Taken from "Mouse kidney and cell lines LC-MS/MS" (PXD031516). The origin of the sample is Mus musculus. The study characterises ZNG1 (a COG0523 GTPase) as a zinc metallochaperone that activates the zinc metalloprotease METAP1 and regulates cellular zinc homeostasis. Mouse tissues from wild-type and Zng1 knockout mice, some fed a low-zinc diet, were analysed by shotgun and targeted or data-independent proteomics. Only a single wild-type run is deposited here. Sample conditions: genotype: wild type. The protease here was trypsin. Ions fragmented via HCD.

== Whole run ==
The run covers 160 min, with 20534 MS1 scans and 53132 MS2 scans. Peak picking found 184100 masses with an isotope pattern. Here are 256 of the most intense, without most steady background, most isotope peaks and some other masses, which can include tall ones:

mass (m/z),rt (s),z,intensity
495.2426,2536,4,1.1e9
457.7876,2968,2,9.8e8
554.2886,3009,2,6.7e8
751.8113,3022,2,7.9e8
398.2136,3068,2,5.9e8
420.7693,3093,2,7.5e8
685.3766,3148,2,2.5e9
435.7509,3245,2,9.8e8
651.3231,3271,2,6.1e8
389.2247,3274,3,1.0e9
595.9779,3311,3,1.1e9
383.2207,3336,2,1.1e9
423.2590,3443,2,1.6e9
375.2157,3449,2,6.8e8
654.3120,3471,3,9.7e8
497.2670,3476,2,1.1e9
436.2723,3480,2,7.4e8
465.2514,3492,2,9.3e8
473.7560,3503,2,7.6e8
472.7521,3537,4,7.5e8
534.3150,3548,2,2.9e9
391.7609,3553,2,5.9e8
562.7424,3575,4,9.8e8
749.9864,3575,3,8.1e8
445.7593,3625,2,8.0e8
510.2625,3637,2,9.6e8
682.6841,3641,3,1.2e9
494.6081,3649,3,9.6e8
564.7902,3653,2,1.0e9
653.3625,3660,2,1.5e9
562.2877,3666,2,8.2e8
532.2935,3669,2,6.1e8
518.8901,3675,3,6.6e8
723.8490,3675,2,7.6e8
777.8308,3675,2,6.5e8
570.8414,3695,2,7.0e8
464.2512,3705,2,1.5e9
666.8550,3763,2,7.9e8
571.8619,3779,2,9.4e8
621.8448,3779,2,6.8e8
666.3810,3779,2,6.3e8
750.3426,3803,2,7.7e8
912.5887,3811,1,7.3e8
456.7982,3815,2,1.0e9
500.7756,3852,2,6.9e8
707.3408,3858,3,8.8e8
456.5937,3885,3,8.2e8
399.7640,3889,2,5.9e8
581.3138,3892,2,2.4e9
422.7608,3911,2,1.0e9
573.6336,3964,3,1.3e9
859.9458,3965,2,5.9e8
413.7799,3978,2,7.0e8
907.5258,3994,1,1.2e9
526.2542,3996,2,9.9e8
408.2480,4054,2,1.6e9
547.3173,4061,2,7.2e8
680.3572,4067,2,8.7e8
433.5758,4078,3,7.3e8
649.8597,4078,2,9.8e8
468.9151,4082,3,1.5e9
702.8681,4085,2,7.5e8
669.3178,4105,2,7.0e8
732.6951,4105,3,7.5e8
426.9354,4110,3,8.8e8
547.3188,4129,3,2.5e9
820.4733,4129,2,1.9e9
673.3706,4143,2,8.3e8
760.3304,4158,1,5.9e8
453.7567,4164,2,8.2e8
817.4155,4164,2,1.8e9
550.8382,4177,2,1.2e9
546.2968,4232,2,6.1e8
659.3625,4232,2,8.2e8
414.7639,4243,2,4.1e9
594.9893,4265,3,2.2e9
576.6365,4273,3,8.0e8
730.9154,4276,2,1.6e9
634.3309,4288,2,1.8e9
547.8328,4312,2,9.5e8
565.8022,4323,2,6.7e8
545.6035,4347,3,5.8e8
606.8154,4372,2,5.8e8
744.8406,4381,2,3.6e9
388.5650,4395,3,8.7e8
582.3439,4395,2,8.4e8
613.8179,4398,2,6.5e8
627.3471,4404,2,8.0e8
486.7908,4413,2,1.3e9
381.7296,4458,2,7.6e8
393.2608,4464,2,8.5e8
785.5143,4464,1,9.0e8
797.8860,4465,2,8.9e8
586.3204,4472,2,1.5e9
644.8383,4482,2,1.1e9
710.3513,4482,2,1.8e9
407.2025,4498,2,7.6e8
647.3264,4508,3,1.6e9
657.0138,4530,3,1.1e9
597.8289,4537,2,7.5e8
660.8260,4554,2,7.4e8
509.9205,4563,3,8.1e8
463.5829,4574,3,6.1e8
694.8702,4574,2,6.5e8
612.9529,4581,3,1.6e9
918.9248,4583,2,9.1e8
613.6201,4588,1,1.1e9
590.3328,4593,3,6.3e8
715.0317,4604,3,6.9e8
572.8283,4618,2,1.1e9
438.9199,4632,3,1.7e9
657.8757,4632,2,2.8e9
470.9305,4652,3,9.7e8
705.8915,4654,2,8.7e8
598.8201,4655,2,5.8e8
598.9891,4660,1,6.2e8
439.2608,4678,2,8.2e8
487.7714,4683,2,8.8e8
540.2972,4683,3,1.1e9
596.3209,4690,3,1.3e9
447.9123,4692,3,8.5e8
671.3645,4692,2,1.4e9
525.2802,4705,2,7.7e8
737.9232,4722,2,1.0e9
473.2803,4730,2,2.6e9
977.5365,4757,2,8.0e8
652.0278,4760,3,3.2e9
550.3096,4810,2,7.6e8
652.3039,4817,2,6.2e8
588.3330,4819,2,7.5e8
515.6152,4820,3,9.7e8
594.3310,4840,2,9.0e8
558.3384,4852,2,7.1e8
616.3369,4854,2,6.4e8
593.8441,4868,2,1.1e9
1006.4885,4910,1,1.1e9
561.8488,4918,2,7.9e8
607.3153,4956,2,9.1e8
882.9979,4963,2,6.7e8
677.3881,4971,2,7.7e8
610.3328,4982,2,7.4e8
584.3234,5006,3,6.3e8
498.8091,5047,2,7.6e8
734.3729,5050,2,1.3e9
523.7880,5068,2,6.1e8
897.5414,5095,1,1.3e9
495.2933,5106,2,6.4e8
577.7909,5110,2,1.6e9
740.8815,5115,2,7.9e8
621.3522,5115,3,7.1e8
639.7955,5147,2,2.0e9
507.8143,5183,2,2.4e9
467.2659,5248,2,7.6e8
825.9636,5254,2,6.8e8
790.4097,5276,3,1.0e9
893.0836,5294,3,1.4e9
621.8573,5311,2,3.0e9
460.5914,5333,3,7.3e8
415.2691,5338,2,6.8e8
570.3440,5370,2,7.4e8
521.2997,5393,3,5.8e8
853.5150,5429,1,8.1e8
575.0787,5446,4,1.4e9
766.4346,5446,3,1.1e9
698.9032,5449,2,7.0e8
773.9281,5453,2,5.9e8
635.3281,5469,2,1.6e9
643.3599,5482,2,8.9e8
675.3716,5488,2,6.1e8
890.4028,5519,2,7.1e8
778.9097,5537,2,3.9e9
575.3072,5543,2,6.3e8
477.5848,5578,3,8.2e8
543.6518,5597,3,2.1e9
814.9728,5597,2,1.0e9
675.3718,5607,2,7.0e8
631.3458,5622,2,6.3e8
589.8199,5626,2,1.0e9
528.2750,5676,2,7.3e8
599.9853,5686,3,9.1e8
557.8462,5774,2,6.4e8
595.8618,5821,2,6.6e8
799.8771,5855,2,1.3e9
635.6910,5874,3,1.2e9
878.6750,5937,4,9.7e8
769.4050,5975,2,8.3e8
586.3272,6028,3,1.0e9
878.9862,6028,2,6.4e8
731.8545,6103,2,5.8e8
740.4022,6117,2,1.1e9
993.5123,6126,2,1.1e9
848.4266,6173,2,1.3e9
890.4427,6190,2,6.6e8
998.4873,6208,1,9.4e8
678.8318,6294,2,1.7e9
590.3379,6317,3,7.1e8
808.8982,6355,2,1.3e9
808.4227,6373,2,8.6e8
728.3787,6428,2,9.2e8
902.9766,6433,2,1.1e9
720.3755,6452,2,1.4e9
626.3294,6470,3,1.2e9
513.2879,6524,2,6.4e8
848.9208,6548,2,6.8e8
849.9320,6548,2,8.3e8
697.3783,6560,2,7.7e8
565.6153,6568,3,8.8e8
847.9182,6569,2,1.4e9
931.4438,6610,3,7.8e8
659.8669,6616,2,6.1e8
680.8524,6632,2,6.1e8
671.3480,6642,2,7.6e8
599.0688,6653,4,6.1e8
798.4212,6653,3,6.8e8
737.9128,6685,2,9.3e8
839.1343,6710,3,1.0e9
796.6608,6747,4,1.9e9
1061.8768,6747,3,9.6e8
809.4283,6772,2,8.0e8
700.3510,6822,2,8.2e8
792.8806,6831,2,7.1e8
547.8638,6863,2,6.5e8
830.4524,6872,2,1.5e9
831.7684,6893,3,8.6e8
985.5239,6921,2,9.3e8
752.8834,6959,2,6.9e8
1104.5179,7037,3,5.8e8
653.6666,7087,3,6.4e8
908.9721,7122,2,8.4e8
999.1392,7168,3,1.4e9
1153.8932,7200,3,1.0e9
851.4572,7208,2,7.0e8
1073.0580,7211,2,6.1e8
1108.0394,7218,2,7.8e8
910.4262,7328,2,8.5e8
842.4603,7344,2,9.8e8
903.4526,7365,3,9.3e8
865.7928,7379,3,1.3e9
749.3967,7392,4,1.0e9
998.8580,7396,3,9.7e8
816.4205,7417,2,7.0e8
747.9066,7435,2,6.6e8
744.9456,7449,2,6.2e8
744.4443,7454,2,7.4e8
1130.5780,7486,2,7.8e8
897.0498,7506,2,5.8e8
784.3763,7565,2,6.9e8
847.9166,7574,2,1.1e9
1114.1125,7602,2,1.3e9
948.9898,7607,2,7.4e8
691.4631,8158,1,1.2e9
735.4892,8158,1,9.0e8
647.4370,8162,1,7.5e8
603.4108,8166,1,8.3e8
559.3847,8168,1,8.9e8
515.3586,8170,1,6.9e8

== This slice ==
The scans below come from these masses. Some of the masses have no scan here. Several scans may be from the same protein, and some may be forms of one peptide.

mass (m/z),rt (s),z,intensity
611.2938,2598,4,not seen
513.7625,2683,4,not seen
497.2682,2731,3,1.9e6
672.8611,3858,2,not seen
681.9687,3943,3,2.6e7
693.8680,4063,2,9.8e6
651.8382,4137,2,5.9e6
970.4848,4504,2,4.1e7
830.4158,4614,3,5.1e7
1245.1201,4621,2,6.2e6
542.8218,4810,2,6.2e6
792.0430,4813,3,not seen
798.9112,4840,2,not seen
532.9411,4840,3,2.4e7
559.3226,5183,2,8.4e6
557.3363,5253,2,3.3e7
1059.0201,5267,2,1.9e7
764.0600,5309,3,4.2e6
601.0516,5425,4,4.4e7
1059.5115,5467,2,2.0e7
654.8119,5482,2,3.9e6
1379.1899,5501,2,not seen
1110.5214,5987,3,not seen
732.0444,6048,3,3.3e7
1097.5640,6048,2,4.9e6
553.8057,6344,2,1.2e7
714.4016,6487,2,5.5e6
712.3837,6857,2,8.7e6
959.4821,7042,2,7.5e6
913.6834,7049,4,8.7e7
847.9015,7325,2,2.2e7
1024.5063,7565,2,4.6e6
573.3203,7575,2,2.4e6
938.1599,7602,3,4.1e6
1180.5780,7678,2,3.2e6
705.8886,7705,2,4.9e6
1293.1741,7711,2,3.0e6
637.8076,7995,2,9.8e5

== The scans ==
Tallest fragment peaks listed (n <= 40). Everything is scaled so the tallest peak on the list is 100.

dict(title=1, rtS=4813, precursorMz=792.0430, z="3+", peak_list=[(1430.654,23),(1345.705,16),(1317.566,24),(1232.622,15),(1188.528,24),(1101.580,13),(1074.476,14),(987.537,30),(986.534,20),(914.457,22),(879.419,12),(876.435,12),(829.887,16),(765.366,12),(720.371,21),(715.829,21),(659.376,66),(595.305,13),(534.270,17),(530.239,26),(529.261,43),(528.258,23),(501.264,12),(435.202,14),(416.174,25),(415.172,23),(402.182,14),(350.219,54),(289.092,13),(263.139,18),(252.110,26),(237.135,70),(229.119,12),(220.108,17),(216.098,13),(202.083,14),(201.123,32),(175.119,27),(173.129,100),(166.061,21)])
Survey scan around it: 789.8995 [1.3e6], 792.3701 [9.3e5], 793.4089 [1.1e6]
ID: SISNSQVEVLENC(+57.02)GHSVVMER
Conf.: confident, 99%
Protein: Monoacylglycerol lipase ABHD6 (Abhd6, Q8R2Y0)
Peak annotations: 173.129 a2, 201.123 b2, 175.119 y1, 1188.528 y10, 1317.566 y11, 1430.654 y12, 914.457 y8, 715.829 y12^2, 720.371 y6, 534.270 y4, 829.887 y14^2, 1074.476 y9, 435.202 y3, 765.366 y13^2, 879.419 y15^2

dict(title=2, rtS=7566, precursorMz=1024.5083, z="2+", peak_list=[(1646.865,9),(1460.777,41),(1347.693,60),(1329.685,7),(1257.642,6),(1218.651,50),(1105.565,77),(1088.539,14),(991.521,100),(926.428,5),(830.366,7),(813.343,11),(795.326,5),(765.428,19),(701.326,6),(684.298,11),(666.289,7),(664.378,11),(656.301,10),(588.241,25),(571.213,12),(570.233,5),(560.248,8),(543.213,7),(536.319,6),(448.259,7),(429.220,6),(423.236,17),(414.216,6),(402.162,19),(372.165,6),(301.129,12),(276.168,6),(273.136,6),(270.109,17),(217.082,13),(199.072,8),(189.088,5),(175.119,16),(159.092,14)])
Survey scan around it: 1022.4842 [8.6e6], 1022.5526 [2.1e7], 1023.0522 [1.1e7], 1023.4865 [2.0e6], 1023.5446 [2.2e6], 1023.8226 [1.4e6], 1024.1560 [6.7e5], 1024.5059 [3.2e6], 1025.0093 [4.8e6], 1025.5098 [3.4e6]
ID: DTANWLEINPETGAIFTR
Conf.: confident, 99%
Protein: Cadherin-1 (Cdh1, P09803)
Peak annotations: 991.521 y9, 1105.565 y10, 1347.693 y12, 1218.651 y11, 1460.777 y13, 588.241 b5, 765.428 y7, 402.162 b4, 423.236 y3, 270.109 b3-H2O, 175.119 y1, 159.092 Imm-W, 1088.539 y10-NH3, 217.082 b2, 301.129 NW internal, 571.213 b5-NH3, 664.378 y6, 684.298 b6-NH3, 813.343 b7-NH3, 1646.865 y14, 199.072 b2-H2O, 560.248 a5, 1329.685 y12-H2O, 830.366 b7, 414.216 NWL internal, 273.136 NW-CO internal, 372.165 ANW internal, 701.326 b6, 536.319 y4, 276.168 y2, 926.428 b8-NH3, 189.088 a2, 570.233 b5-H2O

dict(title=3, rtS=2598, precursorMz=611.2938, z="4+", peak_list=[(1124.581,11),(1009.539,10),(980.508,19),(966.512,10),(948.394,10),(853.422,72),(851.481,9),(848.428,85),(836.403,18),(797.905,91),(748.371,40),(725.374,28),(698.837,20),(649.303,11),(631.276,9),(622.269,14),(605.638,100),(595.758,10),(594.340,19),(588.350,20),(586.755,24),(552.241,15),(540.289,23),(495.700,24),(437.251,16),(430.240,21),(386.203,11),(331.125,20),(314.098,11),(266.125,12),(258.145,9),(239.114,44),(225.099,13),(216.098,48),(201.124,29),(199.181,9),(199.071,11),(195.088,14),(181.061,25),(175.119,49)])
ID: SQDLDDHQHELSALQNAHQQK
Conf.: probable, 90%
Protein: Thyroid hormone receptor interactor 11 (Trip11, B2RY51)
Peak annotations: 853.422 y7, 216.098 b2, 725.374 y6, 540.289 y4, 331.125 b3, 836.403 y7-NH3, 1124.581 y10, 386.203 y3-NH3, 314.098 b3-NH3, 199.071 b2-NH3, 966.512 y8, 258.145 y2-NH3

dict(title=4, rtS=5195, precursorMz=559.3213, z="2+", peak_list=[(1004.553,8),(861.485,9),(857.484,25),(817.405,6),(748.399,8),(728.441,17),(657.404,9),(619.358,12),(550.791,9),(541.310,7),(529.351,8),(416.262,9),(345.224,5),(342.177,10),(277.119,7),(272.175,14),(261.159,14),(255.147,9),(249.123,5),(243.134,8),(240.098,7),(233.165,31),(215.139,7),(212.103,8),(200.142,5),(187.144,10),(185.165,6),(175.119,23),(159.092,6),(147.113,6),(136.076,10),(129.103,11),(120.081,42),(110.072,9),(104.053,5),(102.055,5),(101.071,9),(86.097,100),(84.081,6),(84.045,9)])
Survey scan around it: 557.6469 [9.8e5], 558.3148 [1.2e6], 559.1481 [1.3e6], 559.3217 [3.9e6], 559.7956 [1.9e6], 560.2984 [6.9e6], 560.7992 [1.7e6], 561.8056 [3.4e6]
ID: IFEAQIAGLR
Conf.: confident, 99%
Protein: Keratin, type II cytoskeletal 7 (Krt7, Q9DCV7) (or a close relative)
Peak annotations: 86.097 Imm-L/I, 120.081 Imm-F, 233.165 a2, 857.484 y8, 175.119 y1, 728.441 y7, 261.159 b2, 657.404 y6, 84.045 Imm-E-H2O, 416.262 y4, 101.071 Imm-Q, 1004.553 y9, 529.351 y5, 277.119 FE internal, 102.055 Imm-E, 345.224 y3, 249.123 FE-CO internal

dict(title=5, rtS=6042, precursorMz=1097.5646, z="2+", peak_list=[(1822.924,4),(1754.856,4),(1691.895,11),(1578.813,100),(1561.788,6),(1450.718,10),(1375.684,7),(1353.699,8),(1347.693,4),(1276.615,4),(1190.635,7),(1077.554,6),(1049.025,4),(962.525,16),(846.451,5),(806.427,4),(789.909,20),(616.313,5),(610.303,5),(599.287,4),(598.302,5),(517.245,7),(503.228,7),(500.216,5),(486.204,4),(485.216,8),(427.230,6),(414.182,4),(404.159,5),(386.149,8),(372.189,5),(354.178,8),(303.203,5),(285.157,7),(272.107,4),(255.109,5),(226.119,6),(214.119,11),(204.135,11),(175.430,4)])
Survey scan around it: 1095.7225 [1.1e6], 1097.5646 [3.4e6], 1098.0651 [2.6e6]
ID: VNASMLPQYIDRPVC(+57.02)FVGK
Conf.: confident, 99%
Protein: Replication protein A 14 kDa subunit (Rpa3, Q9CQ71)
Peak annotations: 1578.813 y13, 789.909 y13^2, 962.525 y8, 204.135 y2, 1691.895 y14, 214.119 b2, 485.216 b5-H2O, 1353.699 y11, 354.178 b4-H2O, 285.157 b3, 503.228 b5, 1190.635 y10, 1077.554 y9, 1561.788 y13-NH3, 226.119 PQ internal, 372.189 b4, 616.313 b6, 610.303 y5, 404.159 NASM internal, 598.302 b6-H2O, 846.451 y14^2, 303.203 y3, 806.427 y7, 599.287 b6-NH3, 486.204 b5-NH3, 1822.924 y15

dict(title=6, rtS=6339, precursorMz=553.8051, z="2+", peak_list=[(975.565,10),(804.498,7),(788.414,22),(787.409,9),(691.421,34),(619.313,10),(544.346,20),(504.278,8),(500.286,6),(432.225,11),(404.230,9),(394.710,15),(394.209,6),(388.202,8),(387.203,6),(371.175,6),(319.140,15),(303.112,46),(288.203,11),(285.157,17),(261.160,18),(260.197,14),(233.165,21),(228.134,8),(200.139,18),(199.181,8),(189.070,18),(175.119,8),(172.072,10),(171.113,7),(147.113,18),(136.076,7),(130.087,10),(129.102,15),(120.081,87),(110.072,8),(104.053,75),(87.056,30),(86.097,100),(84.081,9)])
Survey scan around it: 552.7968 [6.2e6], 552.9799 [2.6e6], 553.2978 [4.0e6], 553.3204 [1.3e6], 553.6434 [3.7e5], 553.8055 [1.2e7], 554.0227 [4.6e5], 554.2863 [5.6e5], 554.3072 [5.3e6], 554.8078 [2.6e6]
ID: MGNIFGNLLK
Conf.: confident, 99%
Protein: ADP-ribosylation factor 3 (Arf3, P61205)
Peak annotations: 86.097 Imm-L/I, 120.081 Imm-F, 104.053 Imm-M, 303.112 b3, 691.421 y6, 87.056 Imm-N, 233.165 IF-CO internal, 544.346 y5, 261.160 IF internal, 200.139 NI-CO internal, 147.113 y1, 189.070 b2, 285.157 GNI internal, 319.140 FGN internal, 129.102 y1-H2O, 260.197 y2, 432.225 GNIF internal, 130.087 y1-NH3, 172.072 GN internal, 975.565 y9, 84.081 Imm-K-NH3, 228.134 NI internal, 804.498 y7

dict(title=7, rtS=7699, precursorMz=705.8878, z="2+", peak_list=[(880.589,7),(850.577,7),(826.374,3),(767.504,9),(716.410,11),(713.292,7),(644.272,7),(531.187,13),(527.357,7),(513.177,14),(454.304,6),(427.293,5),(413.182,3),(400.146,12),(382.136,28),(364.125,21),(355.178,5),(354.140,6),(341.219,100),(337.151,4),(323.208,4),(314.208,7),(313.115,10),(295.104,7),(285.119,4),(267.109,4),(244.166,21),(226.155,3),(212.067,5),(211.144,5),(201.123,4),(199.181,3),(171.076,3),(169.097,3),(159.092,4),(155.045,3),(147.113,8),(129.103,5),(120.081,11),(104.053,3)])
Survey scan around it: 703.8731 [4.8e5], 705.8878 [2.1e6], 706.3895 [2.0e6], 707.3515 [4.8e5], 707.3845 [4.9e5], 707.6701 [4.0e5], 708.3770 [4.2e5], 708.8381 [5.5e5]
ID: GN(-17.03)GTSMISLIIPPK
Conf.: likely, 70%
Protein: Eukaryotic peptide chain release factor subunit 1 (Etf1, Q8BWY3), if the peptide is right
Peak annotations: 341.219 y3, 382.136 b5-H2O, 244.166 y2, 513.177 b6-H2O, 531.187 b6, 400.146 b5, 313.115 b4, 767.504 y7, 147.113 y1, 880.589 y8, 644.272 b7, 314.208 ISL internal, 295.104 b4-H2O, 713.292 b8-H2O, 454.304 y4, 212.067 b3, 427.293 ISLI internal, 211.144 IP internal, 129.103 y1-H2O, 201.123 IS internal, 285.119 a4, 323.208 y3-H2O, 226.155 y2-H2O, 826.374 b9-H2O, 104.053 Imm-M, 155.045 b2

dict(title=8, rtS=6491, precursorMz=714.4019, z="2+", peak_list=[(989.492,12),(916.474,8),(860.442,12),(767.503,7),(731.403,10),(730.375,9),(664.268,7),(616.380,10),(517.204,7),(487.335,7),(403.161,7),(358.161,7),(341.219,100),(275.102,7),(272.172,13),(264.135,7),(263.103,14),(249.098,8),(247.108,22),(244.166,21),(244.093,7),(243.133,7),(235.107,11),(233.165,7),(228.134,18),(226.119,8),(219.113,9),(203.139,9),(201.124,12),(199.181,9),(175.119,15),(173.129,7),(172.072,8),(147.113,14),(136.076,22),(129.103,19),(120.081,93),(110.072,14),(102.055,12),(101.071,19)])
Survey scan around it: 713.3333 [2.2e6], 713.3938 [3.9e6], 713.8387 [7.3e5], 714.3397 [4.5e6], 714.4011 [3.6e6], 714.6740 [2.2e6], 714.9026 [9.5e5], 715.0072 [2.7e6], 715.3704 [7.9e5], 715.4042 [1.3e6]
ID: GNGTSMISLIIPPK
Conf.: probable, 90%
Protein: Eukaryotic peptide chain release factor subunit 1 (Etf1, Q8BWY3)
Peak annotations: 341.219 y3, 244.166 y2, 129.103 y1-H2O, 147.113 y1, 172.072 b2, 767.503 y7
Probably mixed in: QYQDFLEDLEEDEAIRK (3+, m/z 714.34): 487.335 y4, 616.380 y5, 731.403 y6, 989.492 y8

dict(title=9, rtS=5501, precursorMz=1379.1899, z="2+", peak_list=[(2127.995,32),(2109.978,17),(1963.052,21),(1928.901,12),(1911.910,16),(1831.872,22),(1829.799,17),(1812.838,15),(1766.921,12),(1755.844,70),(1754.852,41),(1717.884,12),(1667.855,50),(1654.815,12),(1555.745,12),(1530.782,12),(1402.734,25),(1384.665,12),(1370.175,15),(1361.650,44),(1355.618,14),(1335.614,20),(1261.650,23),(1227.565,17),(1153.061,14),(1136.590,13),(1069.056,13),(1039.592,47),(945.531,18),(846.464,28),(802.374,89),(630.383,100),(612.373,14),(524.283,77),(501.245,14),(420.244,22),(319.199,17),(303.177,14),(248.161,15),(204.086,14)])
ID: TFQEDSSPVVHQSLQEVSEPLTATK
Conf.: confident, 99%
Protein: Tyrosine-protein phosphatase non-receptor type 14 (Ptpn14, Q62130)
Peak annotations: 630.383 y6, 1667.855 y15, 2127.995 b19, 846.464 y8, 1402.734 y13, 420.244 y4, 1963.052 y18, 945.531 y9, 319.199 y3, 1227.565 b11, 2109.978 b19-H2O, 1911.910 b17, 248.161 y2, 1370.175 precursor-H2O^2, 1812.838 b16, 1355.618 b12, 612.373 y6-H2O, 1069.056 y20^2, 1766.921 y16, 1555.745 b14, 1530.782 y14

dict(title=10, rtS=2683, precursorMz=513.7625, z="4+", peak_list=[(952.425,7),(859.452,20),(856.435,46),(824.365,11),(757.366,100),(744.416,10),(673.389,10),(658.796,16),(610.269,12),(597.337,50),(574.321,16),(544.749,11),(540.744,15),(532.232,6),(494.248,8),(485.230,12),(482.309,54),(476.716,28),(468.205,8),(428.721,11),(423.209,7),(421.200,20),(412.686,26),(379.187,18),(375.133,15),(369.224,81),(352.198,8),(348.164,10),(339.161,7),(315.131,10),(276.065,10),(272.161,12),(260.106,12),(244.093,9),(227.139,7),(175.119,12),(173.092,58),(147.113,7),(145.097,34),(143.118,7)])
ID: REHASNEQQLDAVNEAIK
Conf.: probable, 90%
Protein: Structural maintenance of chromosomes protein 2 (Smc2, Q8CG48)
Peak annotations: 476.716 b8^2, 412.686 b7^2, 859.452 y8, 574.321 y5, 540.744 b9^2, 824.365 b7, 348.164 b6^2, 315.131 NEA internal, 673.389 y6, 494.248 b4, 468.205 b8-NH3^2, 423.209 b3, 952.425 b8, 339.161 b6-H2O^2, 147.113 y1, 532.232 b9-NH3^2

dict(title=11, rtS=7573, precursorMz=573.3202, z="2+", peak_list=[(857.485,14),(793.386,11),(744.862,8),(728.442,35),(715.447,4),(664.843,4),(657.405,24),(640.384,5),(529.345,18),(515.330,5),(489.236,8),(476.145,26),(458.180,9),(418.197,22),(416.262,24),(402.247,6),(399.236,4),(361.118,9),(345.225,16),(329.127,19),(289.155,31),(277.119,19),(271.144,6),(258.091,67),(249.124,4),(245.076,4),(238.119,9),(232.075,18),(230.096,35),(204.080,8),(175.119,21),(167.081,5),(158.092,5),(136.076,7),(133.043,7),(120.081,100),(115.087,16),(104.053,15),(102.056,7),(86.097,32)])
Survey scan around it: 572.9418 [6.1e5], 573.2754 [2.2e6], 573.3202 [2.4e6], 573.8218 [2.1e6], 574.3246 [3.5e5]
Against scan 4, this peptide measures about 28.00 Da heavier. Shared peaks include scan 4's y1, y3, y4, y5, y6, y7 and y8. Moved by the same mass: scan 4's b2 to 289.155.
ID: (+27.99)-IFEAQIAGLR
Conf.: probable, 85%
Protein: Keratin, type II cytoskeletal 7 (Krt7, Q9DCV7) (or a close relative)
Peak annotations: 120.081 Imm-F, 728.442 y7, 86.097 Imm-L/I, 289.155 b2, 657.405 y6, 416.262 y4, 418.197 b3, 175.119 y1, 277.119 FE internal, 529.345 y5, 345.225 y3, 857.485 y8, 489.236 b4, 102.056 Imm-E, 271.144 b2-H2O, 640.384 y6-NH3, 158.092 y1-NH3, 249.124 FE-CO internal, 399.236 y4-NH3

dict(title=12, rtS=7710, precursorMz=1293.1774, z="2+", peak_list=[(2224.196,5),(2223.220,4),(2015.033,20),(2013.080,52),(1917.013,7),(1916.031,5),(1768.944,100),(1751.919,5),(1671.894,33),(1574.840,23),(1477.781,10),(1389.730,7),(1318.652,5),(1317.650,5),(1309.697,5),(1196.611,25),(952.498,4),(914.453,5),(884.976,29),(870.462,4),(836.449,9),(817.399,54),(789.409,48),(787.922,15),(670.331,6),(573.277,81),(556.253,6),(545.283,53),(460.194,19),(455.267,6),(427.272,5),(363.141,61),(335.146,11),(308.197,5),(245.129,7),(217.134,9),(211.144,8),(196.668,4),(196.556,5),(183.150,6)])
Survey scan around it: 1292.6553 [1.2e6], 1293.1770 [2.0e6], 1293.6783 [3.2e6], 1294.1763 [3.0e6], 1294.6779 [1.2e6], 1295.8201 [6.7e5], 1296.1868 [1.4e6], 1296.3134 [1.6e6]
ID: (-17.03)-QNHPLPFPPPPALPFYPASVYPR
Conf.: confident, 99%
Protein: Constitutive coactivator of PPAR-gamma-like protein 1 (FAM120A, Q6A0A9)
Peak annotations: 1768.944 y16, 573.277 b5, 363.141 b3, 817.399 b7, 545.283 a5, 2013.080 y18, 789.409 a7, 1671.894 y15, 884.976 y16^2, 1196.611 y10, 1574.840 y14, 460.194 b4, 787.922 y14^2, 335.146 a3, 1477.781 y13, 217.134 PF-CO internal, 836.449 y15^2, 211.144 PL internal, 1389.730 b13, 245.129 PF internal, 183.150 PL-CO internal, 556.253 b5-NH3, 670.331 b6, 455.267 PLPF internal, 308.197 PLP internal, 1309.697 y11, 914.453 b8, 1751.919 y16-NH3, 952.498 y8, 2223.220 y20

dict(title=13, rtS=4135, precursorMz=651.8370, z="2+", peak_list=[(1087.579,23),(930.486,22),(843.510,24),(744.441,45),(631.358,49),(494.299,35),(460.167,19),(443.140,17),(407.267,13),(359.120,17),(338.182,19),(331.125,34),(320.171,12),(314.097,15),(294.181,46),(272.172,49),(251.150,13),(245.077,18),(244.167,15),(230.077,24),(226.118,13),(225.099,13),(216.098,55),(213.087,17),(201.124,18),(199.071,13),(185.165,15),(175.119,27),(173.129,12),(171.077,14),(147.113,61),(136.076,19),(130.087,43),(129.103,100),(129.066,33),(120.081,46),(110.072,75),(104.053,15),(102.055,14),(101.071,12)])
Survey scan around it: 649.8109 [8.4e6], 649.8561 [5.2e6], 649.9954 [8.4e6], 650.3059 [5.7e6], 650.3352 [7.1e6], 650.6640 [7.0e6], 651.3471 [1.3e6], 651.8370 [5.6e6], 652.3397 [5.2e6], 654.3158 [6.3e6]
ID: TNDEVIHSIFK
Conf.: confident, 99%
Protein: Transportin-3 (Tnpo3, Q6P2B1)
Peak annotations: 129.103 y1-H2O, 110.072 Imm-H, 147.113 y1, 216.098 b2, 631.358 y5, 294.181 y2, 120.081 Imm-F, 744.441 y6, 130.087 y1-NH3, 494.299 y4, 331.125 b3, 230.077 ND internal, 843.510 y7, 1087.579 y9, 460.167 b4, 338.182 IHS internal, 245.077 DE internal, 201.124 SI internal, 443.140 b4-NH3, 359.120 NDE internal, 314.097 b3-NH3, 102.055 Imm-E, 225.099 HS internal, 199.071 b2-NH3, 407.267 y3, 251.150 IH internal, 173.129 SI-CO internal, 320.171 IHS-H2O internal

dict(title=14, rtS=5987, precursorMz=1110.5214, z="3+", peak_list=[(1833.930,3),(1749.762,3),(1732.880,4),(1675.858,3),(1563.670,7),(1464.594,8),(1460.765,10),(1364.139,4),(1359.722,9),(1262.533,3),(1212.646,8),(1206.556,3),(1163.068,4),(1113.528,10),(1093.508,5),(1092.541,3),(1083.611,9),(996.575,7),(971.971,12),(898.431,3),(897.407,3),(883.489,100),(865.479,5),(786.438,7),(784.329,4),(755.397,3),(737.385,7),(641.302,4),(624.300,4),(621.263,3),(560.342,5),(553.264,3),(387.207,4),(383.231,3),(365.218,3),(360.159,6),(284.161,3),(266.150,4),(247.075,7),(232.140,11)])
ID: DMLLEGTEDVPADFPNSGREENEATHSVLR picked at isotope +1
Conf.: possible, 60%
Protein: Thyroid hormone receptor interactor 11 (Trip11, B2RY51), if the peptide is right
Peak annotations: 971.971 y17^2, 1113.528 y20^2, 247.075 b2, 360.159 b3, 1364.139 y25^2, 641.302 b6-H2O, 1163.068 y21^2, 898.431 y16^2

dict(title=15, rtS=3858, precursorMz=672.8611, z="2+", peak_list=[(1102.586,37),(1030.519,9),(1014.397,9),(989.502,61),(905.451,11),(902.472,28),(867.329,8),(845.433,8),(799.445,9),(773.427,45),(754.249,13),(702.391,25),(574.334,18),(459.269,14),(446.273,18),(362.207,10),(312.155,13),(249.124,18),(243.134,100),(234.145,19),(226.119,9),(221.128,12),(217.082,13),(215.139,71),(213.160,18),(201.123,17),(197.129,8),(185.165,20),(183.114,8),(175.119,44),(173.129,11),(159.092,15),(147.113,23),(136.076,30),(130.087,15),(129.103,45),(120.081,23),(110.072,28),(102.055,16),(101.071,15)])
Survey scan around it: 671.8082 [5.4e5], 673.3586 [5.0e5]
ID: LELSEAQQSALR
Conf.: confident, 99%
Protein: Thyroid hormone receptor interactor 11 (Trip11, B2RY51)
Peak annotations: 243.134 b2, 215.139 a2, 989.502 y9, 773.427 y7, 175.119 y1, 1102.586 y10, 902.472 y8, 702.391 y6, 446.273 y4, 574.334 y5, 201.123 LS internal, 102.055 Imm-E, 101.071 Imm-Q, 217.082 SE internal, 173.129 LS-CO internal, 183.114 LS-H2O internal

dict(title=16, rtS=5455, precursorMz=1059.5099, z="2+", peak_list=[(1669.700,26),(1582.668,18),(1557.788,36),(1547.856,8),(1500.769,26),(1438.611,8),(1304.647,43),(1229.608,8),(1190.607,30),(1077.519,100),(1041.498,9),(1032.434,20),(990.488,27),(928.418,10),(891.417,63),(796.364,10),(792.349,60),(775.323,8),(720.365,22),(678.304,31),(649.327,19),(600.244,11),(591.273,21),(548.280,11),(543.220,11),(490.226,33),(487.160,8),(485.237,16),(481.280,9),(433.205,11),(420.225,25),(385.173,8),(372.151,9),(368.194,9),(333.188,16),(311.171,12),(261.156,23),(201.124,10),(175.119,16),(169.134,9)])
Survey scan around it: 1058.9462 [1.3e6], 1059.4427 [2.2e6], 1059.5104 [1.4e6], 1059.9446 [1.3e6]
ID: LSGDGMGPVNISVVNSTGGN(+0.98)GGK
Conf.: confident, 98%
Protein: Keratin, type II cytoskeletal 7 (Krt7, Q9DCV7) (or a close relative)
Peak annotations: 1077.519 y12, 891.417 y10, 792.349 y9, 1304.647 y14, 1557.788 y17, 490.226 y6, 678.304 y8, 1190.607 y13, 990.488 y11, 1500.769 y16, 261.156 y3, 591.273 y7, 311.171 PVN internal, 433.205 y5, 600.244 b7-H2O, 543.220 b6-H2O, 928.418 b10, 201.124 b2, 796.364 b9-H2O, 368.194 GPVN internal, 1041.498 b11, 775.323 y9-NH3

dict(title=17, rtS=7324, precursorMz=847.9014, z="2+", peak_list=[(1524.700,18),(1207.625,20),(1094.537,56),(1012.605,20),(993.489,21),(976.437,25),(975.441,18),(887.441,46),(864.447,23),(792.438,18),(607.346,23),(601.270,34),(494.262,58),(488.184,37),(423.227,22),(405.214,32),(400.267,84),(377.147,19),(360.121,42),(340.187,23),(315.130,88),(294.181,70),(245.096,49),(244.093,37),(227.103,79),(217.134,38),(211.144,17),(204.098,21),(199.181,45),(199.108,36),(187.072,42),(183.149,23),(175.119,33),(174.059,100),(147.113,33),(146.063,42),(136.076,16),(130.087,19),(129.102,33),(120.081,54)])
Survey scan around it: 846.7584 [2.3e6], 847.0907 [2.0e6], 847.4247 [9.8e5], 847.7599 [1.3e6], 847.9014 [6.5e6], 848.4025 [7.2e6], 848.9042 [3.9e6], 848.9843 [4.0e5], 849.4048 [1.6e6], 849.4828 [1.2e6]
ID: (+42.01)-MADQLTEEQIAEFK
Conf.: confident, 99%
Protein: Calmodulin-1 (Calm1, P0DP26) (or a close relative)
Peak annotations: 174.059 b1, 315.130 ADQ internal, 294.181 y2, 494.262 y4, 1094.537 y9, 120.081 Imm-F, 245.096 b2, 146.063 a1, 187.072 AD internal, 360.121 b3, 244.093 DQ internal, 488.184 b4, 601.270 b5, 147.113 y1, 129.102 y1-H2O, 405.214 y3-H2O, 864.447 y7, 607.346 y5, 423.227 y3, 993.489 y8, 1207.625 y10, 130.087 y1-NH3

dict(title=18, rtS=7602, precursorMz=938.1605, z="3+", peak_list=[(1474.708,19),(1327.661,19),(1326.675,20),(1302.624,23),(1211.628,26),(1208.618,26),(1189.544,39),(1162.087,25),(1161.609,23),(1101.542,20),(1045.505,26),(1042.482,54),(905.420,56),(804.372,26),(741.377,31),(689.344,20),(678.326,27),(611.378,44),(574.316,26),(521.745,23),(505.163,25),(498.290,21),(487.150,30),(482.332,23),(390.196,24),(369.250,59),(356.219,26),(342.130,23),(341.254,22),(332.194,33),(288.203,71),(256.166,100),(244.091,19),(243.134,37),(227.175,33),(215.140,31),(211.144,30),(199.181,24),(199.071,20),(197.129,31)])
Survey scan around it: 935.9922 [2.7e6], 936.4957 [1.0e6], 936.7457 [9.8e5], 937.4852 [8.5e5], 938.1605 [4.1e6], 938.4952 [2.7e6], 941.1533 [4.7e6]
ID: AAILLELIDKEETALFHTDDIENAK
Conf.: confident, 99%
Protein: Tyrosine-protein phosphatase non-receptor type 14 (Ptpn14, Q62130)
Peak annotations: 256.166 b3, 369.250 b4, 905.420 y8, 1042.482 y9, 611.378 b6, 1189.544 y10, 243.134 LE internal, 227.175 IL internal, 332.194 y3, 215.140 LE-CO internal, 678.326 y12-H2O^2, 356.219 LLE internal, 574.316 y5, 804.372 y7, 199.181 IL-CO internal, 482.332 b5, 1302.624 y11, 521.745 y9^2, 341.254 a4, 1326.675 y23-H2O^2, 1101.542 y19^2, 689.344 y6, 1474.708 y13, 244.091 EN internal

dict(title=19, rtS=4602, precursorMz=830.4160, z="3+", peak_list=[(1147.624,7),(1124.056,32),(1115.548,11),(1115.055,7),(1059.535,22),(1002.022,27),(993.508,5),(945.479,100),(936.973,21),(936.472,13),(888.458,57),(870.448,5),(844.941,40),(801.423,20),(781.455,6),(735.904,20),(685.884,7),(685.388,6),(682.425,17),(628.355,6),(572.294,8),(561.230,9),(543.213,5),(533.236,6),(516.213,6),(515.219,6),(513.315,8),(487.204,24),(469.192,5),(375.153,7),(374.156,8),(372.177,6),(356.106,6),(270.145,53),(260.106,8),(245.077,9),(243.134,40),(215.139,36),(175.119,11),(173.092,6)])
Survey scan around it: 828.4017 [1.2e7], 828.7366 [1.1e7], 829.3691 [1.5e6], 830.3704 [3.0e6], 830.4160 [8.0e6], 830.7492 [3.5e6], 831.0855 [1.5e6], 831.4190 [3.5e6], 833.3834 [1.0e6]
ID: LEEDINSSMTNSTAASRPPVTLR
Conf.: confident, 99%
Protein: Poly(rC)-binding protein 1 (Pcbp1, P60335)
Peak annotations: 945.479 y18^2, 888.458 y17^2, 243.134 b2, 844.941 y16^2, 215.139 a2, 1124.056 y21^2, 1002.022 y19^2, 487.204 b4, 1059.535 y20^2, 936.973 y18-NH3^2, 735.904 y14^2, 801.423 y15^2, 682.425 y6, 936.472 y18-H2O^2, 175.119 y1, 1115.548 y21-NH3^2, 245.077 ED internal, 685.884 y13^2 iso1, 1115.055 y21-H2O^2, 372.177 b3, 628.355 y12^2, 173.092 TA internal, 685.388 y13^2, 993.508 y19-NH3^2, 469.192 b4-H2O

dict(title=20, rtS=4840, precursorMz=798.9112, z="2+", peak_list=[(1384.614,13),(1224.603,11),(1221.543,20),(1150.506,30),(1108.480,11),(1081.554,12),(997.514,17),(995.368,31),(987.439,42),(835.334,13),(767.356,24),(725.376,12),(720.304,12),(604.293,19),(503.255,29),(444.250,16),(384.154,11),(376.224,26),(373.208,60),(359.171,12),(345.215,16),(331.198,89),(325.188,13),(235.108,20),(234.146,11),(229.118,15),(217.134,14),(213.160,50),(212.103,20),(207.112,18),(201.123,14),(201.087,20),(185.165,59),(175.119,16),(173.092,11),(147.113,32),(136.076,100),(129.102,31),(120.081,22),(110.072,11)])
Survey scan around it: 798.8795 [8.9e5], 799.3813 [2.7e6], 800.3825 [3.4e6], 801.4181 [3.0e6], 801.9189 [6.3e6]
ID: FPNLQFAYKDPEK
Conf.: probable, 90%
Protein: Structural maintenance of chromosomes protein 2 (Smc2, Q8CG48)
Peak annotations: 136.076 Imm-Y, 373.208 y3, 147.113 y1, 129.102 y1-H2O, 120.081 Imm-F, 604.293 b10-NH3^2, 997.514 y8, 217.134 a2, 325.188 PNL internal, 359.171 b3, 725.376 y12^2, 1224.603 b10

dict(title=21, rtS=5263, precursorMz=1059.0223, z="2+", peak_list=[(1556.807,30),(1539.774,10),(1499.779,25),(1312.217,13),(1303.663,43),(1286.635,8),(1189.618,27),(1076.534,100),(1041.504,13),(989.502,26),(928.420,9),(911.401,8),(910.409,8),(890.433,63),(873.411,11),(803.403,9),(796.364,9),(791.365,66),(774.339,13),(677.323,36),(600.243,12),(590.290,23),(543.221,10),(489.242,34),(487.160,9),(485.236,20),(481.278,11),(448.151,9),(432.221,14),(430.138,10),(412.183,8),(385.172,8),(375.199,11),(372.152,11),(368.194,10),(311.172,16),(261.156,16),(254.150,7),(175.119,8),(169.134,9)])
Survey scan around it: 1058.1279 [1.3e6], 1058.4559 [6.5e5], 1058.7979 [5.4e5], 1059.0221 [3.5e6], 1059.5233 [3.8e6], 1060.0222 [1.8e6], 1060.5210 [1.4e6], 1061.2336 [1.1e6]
Compared with scan 16, this peptide measures about 0.98 Da lighter. Recurring here: that scan's b10, b11 and y3. Shifted by that mass: scan 16's y5 to 432.221, y6 to 489.242, y7 to 590.290, y8 to 677.323, y9 to 791.365.
ID: LSGDGMGPVNISVVNSTGGNGGK
Conf.: confident, 99%
Protein: Keratin, type II cytoskeletal 7 (Krt7, Q9DCV7) (or a close relative)
Peak annotations: 1076.534 y12, 791.365 y9, 890.433 y10, 1303.663 y14, 677.323 y8, 489.242 y6, 1556.807 y17, 1189.618 y13, 989.502 y11, 1499.779 y16, 590.290 y7, 261.156 y3, 311.172 PVN internal, 432.221 y5, 1041.504 b11, 774.339 y9-NH3, 600.243 b7-H2O, 873.411 y10-NH3, 375.199 y4, 368.194 GPVN internal, 543.221 b6-H2O, 1539.774 y17-NH3, 796.364 b9-H2O, 928.420 b10, 1286.635 y14-NH3, 910.409 b10-H2O, 412.183 b5-H2O, 911.401 b10-NH3, 254.150 GPV internal

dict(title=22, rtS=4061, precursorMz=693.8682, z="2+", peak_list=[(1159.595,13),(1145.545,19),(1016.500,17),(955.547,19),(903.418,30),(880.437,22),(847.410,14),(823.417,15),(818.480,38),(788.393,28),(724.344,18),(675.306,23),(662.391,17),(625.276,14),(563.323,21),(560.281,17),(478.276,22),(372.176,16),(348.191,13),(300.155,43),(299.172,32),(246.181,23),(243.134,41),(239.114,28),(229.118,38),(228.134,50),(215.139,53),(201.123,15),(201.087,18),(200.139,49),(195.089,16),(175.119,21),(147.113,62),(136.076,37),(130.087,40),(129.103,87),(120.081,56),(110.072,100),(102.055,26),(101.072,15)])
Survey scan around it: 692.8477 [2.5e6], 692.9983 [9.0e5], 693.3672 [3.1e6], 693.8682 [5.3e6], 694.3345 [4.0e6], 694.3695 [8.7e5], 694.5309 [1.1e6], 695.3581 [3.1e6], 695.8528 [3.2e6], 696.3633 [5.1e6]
ID: IDAMHGVVGPYVK picked at isotope +1
Conf.: probable, 90%
Peak annotations: 110.072 Imm-H, 129.103 y1-H2O, 147.113 y1, 300.155 b3, 130.087 y1-NH3, 818.480 y8, 229.118 b2, 136.076 Imm-Y, 246.181 y2, 478.276 y9^2, 880.437 b9, 563.323 y5, 955.547 y9, 724.344 b7, 662.391 y6, 195.089 HG internal, 823.417 b8, 201.123 a2, 625.276 b6

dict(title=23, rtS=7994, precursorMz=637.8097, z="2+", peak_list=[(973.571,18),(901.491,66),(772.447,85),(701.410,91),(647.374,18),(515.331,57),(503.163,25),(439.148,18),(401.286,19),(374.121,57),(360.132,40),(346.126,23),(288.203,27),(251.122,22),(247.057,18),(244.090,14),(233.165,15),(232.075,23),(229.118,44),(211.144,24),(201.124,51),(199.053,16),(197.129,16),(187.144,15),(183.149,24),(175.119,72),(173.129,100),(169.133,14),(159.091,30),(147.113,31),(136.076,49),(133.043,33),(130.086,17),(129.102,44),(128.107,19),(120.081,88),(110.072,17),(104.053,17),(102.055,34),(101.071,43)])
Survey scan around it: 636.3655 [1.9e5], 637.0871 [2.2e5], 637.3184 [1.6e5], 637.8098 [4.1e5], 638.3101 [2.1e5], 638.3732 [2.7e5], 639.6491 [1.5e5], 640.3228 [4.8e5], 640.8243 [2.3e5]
ID: C(+39.99)MVEAWNLLR
Conf.: possible, 40%
Protein: Protein ELYS (Ahctf1, Q8CJF7), if the peptide is right
Peak annotations: 701.410 y5, 772.447 y6, 175.119 y1, 901.491 y7, 374.121 b3, 515.331 y4, 201.124 VE-CO internal, 229.118 VE internal, 102.055 Imm-E, 159.091 Imm-W, 288.203 y2, 503.163 b4, 346.126 a3, 401.286 y3, 247.057 a2, 104.053 Imm-M

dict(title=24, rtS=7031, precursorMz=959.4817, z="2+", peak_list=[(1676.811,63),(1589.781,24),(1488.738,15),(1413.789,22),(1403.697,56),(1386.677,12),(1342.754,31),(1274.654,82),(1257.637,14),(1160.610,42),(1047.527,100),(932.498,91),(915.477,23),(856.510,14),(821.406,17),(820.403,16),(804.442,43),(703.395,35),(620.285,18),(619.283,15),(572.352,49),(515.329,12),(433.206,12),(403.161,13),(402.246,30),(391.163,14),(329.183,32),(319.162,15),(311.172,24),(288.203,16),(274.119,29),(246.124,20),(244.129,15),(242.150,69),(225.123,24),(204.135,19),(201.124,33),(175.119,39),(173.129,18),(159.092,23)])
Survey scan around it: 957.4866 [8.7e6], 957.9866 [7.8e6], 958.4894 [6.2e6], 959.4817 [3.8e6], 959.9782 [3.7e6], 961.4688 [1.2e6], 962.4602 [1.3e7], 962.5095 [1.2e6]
ID: LQSWENLDQTMGLNLR
Conf.: confident, 99%
Protein: Mitotic spindle assembly checkpoint protein MAD1 (Mad1l1, Q9WTX8)
Peak annotations: 1047.527 y9, 932.498 y8, 1274.654 y11, 242.150 b2, 1676.811 y14, 1403.697 y12, 572.352 y5, 804.442 y7, 1160.610 y10, 175.119 y1, 703.395 y6, 329.183 b3, 402.246 y3, 274.119 SW internal, 1589.781 y13, 311.172 b3-H2O, 225.123 b2-NH3, 159.092 Imm-W, 915.477 y8-NH3, 246.124 SW-CO internal, 288.203 y2, 1257.637 y11-NH3, 403.161 SWE internal, 1386.677 y12-NH3, 515.329 y4

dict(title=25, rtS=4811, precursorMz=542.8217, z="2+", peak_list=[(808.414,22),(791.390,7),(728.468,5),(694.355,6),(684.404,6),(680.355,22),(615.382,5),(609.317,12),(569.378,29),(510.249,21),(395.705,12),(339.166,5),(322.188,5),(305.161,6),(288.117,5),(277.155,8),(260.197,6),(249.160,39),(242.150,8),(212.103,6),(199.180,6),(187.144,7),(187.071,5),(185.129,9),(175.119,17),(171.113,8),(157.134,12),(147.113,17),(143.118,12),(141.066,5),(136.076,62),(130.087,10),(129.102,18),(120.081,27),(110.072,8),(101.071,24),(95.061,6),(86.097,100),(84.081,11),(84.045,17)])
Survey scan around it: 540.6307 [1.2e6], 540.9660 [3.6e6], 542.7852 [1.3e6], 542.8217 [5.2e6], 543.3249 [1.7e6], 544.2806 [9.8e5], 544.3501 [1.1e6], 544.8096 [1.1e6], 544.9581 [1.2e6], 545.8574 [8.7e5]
ID: QEVLQNLLK
Conf.: confident, 99%
Protein: Thyroid hormone receptor interactor 11 (Trip11, B2RY51)
Peak annotations: 86.097 Imm-L/I, 101.071 a1, 808.414 b7-NH3, 129.102 y1-H2O, 84.045 Imm-E-H2O, 147.113 y1, 84.081 Imm-K-NH3, 130.087 y1-NH3, 260.197 y2, 694.355 b6-H2O, 615.382 y5, 728.468 y6, 339.166 b3-H2O

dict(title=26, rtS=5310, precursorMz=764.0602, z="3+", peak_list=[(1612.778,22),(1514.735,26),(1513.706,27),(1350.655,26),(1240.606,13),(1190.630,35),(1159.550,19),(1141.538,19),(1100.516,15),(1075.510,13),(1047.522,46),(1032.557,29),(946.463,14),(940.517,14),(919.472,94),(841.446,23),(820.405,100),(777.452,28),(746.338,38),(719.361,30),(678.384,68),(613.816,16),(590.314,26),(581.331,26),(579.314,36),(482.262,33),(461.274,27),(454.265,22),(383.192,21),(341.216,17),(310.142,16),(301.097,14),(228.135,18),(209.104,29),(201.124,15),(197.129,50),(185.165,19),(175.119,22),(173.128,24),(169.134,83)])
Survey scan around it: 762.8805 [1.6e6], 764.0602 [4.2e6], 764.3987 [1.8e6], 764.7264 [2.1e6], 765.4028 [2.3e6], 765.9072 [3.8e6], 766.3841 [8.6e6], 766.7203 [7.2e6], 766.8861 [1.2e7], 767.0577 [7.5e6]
ID: VPPN(+0.98)GLVVYC(+57.02)GTIVTEEGKEK
Conf.: probable, 95%
Protein: Eukaryotic peptide chain release factor subunit 1 (Etf1, Q8BWY3)
Peak annotations: 820.405 y7, 919.472 y8, 169.134 a2, 678.384 b7, 197.129 b2, 1047.522 y19^2, 579.314 b6, 1190.630 y11, 482.262 PN(+0.98)GLV internal, 719.361 y6, 1032.557 y9, 777.452 b8, 1513.706 y13, 461.274 y4, 1350.655 y12, 581.331 PN(+0.98)GLVV internal, 590.314 y5, 173.128 VT-CO internal, 1612.778 y14, 383.192 PN(+0.98)GL internal, 310.142 PPN(+0.98) internal, 201.124 VT internal, 940.517 b9, 1240.606 b12-H2O

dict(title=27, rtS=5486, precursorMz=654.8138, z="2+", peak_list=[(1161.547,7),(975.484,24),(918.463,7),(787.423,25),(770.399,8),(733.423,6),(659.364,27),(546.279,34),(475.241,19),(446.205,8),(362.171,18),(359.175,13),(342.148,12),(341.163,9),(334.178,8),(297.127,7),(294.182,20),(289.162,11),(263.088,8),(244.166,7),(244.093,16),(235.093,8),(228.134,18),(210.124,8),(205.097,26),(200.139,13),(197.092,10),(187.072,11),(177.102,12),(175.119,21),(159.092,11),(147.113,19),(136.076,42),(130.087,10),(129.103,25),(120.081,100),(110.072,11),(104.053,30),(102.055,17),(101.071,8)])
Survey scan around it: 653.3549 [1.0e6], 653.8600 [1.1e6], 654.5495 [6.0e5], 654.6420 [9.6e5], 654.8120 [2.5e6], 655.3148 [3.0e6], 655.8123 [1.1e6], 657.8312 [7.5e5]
ID: FGEGMQLAWNR
Conf.: confident, 99%
Protein: Desmoplakin (Dsp, E9Q557)
Peak annotations: 120.081 Imm-F, 546.279 y4, 104.053 Imm-M, 659.364 y5, 205.097 b2, 787.423 y6, 975.484 y8, 175.119 y1, 475.241 y3, 102.055 Imm-E, 244.093 GEG internal, 177.102 a2, 187.072 GE internal, 289.162 y2, 159.092 Imm-W, 770.399 y6-NH3, 101.071 Imm-Q, 1161.547 y10, 918.463 y7

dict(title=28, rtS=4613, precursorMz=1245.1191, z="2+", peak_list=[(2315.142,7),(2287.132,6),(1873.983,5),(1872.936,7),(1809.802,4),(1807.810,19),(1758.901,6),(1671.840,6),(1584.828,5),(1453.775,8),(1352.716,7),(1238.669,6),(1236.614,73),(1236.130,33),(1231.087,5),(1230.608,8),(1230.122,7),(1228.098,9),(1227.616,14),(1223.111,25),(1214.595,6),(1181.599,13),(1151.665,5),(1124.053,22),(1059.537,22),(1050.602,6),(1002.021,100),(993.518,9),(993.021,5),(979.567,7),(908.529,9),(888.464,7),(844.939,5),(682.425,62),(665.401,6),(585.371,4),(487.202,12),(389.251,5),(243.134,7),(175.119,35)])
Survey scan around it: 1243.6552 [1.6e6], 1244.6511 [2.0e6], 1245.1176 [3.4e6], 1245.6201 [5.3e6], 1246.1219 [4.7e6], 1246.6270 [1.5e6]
The same neutral mass as scan 19, at another charge and at about the same time. Recurring here: that scan's b4, y1, y6, y16^2, y17^2, y19^2, y20^2 and y21^2.
ID: LEEDINSSMTNSTAASRPPVTLR
Conf.: probable, 90%
Protein: Poly(rC)-binding protein 1 (Pcbp1, P60335)
Peak annotations: 1002.021 y19^2, 1236.614 precursor-NH3^2, 682.425 y6, 175.119 y1, 1059.537 y20^2, 1124.053 y21^2, 1807.810 b17, 487.202 b4, 993.518 y19-NH3^2, 908.529 y8-NH3, 1453.775 y14-NH3, 2315.142 b22, 243.134 b2, 1352.716 y13-NH3, 979.567 y9-NH3, 888.464 y17^2, 1872.936 y18-NH3, 1671.840 y16-NH3, 665.401 y6-NH3, 1050.602 y10-NH3, 2287.132 a22, 1151.665 y11-NH3, 844.939 y16^2, 993.021 y19-H2O^2, 389.251 y3, 1584.828 y15-NH3, 585.371 y5

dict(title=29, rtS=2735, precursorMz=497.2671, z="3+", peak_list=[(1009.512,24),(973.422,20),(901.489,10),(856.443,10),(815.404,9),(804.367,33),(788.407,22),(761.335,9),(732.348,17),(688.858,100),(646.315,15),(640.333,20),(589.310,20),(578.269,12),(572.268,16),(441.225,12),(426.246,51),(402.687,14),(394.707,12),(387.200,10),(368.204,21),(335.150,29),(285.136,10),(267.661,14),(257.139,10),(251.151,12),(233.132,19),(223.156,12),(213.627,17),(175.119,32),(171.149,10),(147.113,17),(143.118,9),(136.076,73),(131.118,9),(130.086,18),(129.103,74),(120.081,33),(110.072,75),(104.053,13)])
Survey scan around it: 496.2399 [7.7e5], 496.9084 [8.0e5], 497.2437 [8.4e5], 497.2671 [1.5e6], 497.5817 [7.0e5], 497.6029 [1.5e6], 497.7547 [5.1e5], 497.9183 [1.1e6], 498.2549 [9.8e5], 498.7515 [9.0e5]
ID: IPNRPPPEYPGPR
Conf.: confident, 99%
Protein: Tyrosine-protein phosphatase non-receptor type 14 (Ptpn14, Q62130)
Peak annotations: 688.858 y12^2, 136.076 Imm-Y, 426.246 y4, 175.119 y1, 1009.512 y9, 368.204 PNR internal, 640.333 y11^2, 589.310 y5, 213.627 y4^2, 901.489 b8, 815.404 y7

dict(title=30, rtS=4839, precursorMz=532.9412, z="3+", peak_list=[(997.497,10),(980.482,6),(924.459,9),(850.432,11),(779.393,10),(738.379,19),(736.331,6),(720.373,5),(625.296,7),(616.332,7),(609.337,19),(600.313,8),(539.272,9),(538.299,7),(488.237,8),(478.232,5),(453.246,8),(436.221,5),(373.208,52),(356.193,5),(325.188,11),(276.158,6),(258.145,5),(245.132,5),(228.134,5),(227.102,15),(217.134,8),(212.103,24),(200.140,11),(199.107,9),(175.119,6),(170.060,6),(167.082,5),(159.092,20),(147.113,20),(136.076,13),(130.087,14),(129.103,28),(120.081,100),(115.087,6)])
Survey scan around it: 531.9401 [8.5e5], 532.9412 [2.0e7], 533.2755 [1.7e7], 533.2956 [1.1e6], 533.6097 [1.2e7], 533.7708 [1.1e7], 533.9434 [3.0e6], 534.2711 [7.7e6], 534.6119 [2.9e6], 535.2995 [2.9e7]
Same neutral mass as scan 20, in a different charge state and at about the same time. Shared peaks include scan 20's y1, y3 and y8.
ID: FPNLQFAYKDPEK
Conf.: confident, 99%
Protein: Structural maintenance of chromosomes protein 2 (Smc2, Q8CG48)
Peak annotations: 120.081 Imm-F, 373.208 y3, 129.103 y1-H2O, 212.103 PN internal, 147.113 y1, 227.102 PE internal, 130.087 y1-NH3, 136.076 Imm-Y, 200.140 NL-CO internal, 325.188 PNL internal, 850.432 y7, 779.393 y6, 997.497 y8, 199.107 PE-CO internal, 488.237 y4, 217.134 a2, 453.246 PNLQ internal, 600.313 b5, 616.332 y5, 980.482 y8-NH3, 276.158 y2, 478.232 AYKD internal, 258.145 y2-H2O, 356.193 NLQ internal, 245.132 b2, 228.134 NL internal

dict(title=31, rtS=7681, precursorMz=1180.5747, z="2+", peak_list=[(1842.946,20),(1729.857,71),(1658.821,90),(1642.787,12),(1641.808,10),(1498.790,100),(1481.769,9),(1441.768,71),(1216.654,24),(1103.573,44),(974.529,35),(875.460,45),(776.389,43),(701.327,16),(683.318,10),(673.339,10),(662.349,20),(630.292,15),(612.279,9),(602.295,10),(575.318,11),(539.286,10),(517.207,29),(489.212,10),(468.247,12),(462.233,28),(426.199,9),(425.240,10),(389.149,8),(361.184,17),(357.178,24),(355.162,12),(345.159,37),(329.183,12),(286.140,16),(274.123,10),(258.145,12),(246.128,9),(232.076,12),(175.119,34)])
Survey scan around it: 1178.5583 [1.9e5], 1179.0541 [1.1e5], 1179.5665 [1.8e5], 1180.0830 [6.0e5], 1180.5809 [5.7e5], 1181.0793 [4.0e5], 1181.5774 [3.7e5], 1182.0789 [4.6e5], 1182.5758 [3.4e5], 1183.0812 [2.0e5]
ID: N(+0.98)GLAC(+57.02)LAC(+57.02)GPQLEVVNSLTGER picked at isotope +1
Conf.: probable, 90%
Protein: Protein ELYS (Ahctf1, Q8CJF7)
Peak annotations: 1498.790 y14, 1658.821 y15, 1729.857 y16, 1441.768 y13, 875.460 y8, 1103.573 y10, 776.389 y7, 345.159 LAC(+57.02) internal, 974.529 y9, 175.119 y1, 517.207 b5, 462.233 y4, 357.178 b4, 1216.654 y11, 662.349 y6, 1842.946 y17, 361.184 y3, 286.140 b3, 701.327 b7, 630.292 b6, 468.247 PQLE internal, 329.183 a4, 258.145 a3, 232.076 AC(+57.02) internal, 575.318 y5, 274.123 C(+57.02)L internal, 489.212 a5, 673.339 a7, 602.295 a6, 683.318 b7-H2O, 1641.808 y15-NH3, 246.128 C(+57.02)L-CO internal, 1481.769 y14-NH3, 612.279 b6-H2O

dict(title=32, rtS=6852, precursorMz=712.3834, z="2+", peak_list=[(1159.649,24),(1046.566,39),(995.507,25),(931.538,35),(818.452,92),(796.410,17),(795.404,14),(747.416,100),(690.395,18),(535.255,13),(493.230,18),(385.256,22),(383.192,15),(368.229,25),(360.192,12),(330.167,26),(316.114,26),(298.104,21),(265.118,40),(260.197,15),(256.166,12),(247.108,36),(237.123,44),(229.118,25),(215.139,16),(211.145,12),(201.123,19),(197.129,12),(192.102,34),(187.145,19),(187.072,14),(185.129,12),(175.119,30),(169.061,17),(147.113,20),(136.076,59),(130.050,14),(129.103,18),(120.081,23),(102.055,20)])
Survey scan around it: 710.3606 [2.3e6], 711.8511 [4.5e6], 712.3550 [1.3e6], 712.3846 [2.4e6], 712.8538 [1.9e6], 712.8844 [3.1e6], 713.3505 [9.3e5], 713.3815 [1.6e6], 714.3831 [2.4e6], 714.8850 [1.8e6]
ID: YTLDLAGGTFPLR
Conf.: confident, 99%
Protein: Protein ELYS (Ahctf1, Q8CJF7)
Peak annotations: 747.416 y7, 818.452 y8, 136.076 Imm-Y, 237.123 a2, 265.118 b2, 1046.566 y10, 247.108 b2-H2O, 931.538 y9, 175.119 y1, 330.167 TLD internal, 368.229 y3-NH3, 229.118 LD internal, 1159.649 y11, 120.081 Imm-F, 385.256 y3, 187.145 TL-CO internal, 201.123 LD-CO internal, 493.230 b4, 690.395 y6, 215.139 TL internal, 360.192 b3-H2O, 185.129 LA internal, 197.129 TL-H2O internal, 211.145 PL internal

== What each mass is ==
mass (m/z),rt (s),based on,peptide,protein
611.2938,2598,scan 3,SQDLDDHQHELSALQNAHQQK,Trip11
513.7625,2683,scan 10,REHASNEQQLDAVNEAIK,Smc2
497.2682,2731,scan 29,IPNRPPPEYPGPR,Ptpn14
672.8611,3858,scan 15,LELSEAQQSALR,Trip11
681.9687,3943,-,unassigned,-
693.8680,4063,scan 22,IDAMHGVVGPYVK picked at isotope +1,-
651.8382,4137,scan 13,TNDEVIHSIFK,Tnpo3
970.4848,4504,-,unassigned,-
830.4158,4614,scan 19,LEEDINSSMTNSTAASRPPVTLR,Pcbp1
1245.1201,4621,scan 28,LEEDINSSMTNSTAASRPPVTLR,Pcbp1
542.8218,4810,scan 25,QEVLQNLLK,Trip11
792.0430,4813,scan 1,SISNSQVEVLENC(+57.02)GHSVVMER,Abhd6
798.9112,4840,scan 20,FPNLQFAYKDPEK,Smc2
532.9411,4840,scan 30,FPNLQFAYKDPEK,Smc2
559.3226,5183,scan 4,IFEAQIAGLR,Krt7 (or a close relative)
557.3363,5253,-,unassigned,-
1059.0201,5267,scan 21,LSGDGMGPVNISVVNSTGGNGGK,Krt7 (or a close relative)
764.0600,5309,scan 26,VPPN(+0.98)GLVVYC(+57.02)GTIVTEEGKEK,Etf1
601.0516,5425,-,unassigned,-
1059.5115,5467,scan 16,LSGDGMGPVNISVVNSTGGN(+0.98)GGK,Krt7 (or a close relative)
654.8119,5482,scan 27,FGEGMQLAWNR,Dsp
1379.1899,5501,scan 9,TFQEDSSPVVHQSLQEVSEPLTATK,Ptpn14
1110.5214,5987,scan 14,DMLLEGTEDVPADFPNSGREENEATHSVLR picked at isotope +1 (uncertain),"Trip11, if the peptide is right"
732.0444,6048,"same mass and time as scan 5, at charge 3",VNASMLPQYIDRPVC(+57.02)FVGK,Rpa3
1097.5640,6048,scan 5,VNASMLPQYIDRPVC(+57.02)FVGK,Rpa3
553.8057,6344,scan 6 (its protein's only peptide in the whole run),MGNIFGNLLK,Arf3 (rests on one peptide)
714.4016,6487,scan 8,GNGTSMISLIIPPK,Etf1
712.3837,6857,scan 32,YTLDLAGGTFPLR,Ahctf1
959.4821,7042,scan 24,LQSWENLDQTMGLNLR,Mad1l1
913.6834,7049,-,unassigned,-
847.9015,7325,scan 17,(+42.01)-MADQLTEEQIAEFK,Calm1 (or a close relative)
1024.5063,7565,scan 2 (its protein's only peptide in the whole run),DTANWLEINPETGAIFTR,Cdh1 (rests on one peptide)
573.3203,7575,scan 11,(+27.99)-IFEAQIAGLR,Krt7 (or a close relative)
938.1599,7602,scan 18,AAILLELIDKEETALFHTDDIENAK,Ptpn14
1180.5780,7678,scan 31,N(+0.98)GLAC(+57.02)LAC(+57.02)GPQLEVVNSLTGER picked at isotope +1,Ahctf1
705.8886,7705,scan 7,GN(-17.03)GTSMISLIIPPK (uncertain),"Etf1, if the peptide is right"
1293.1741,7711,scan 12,(-17.03)-QNHPLPFPPPPALPFYPASVYPR,FAM120A
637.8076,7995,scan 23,C(+39.99)MVEAWNLLR (only a guess),"Ahctf1, if the peptide is right"

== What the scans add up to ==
- Scans 3, 15 and 25: 3 peptides of Thyroid hormone receptor interactor 11 (Trip11, B2RY51). These scans cover residues 226-246, 355-366 and 1399-1407 of its 1976 residues. Scan 14 may belong here too.
- Scans 4, 11, 16 and 21: 2 peptides of Keratin, type II cytoskeletal 7 (Krt7, Q9DCV7). These scans cover residues 134-143 and 397-419 of its 457 residues.
- Scans 8 and 26: 2 peptides of Eukaryotic peptide chain release factor subunit 1 (Etf1, Q8BWY3). These scans cover residues 29-42 and 88-108 of its 437 residues. Scan 7 may belong here too.
- Scans 9, 18 and 29: 3 peptides of Tyrosine-protein phosphatase non-receptor type 14 (Ptpn14, Q62130). These scans cover residues 265-289, 608-632 and 746-758 of its 1189 residues.
- Scans 10, 20 and 30: 2 peptides of Structural maintenance of chromosomes protein 2 (Smc2, Q8CG48). These scans cover residues 503-515 and 831-848 of its 1191 residues.
- Scans 31 and 32: 2 peptides of Protein ELYS (Ahctf1, Q8CJF7). These scans cover residues 43-64 and 331-343 of its 2243 residues. Scan 23 may belong here too.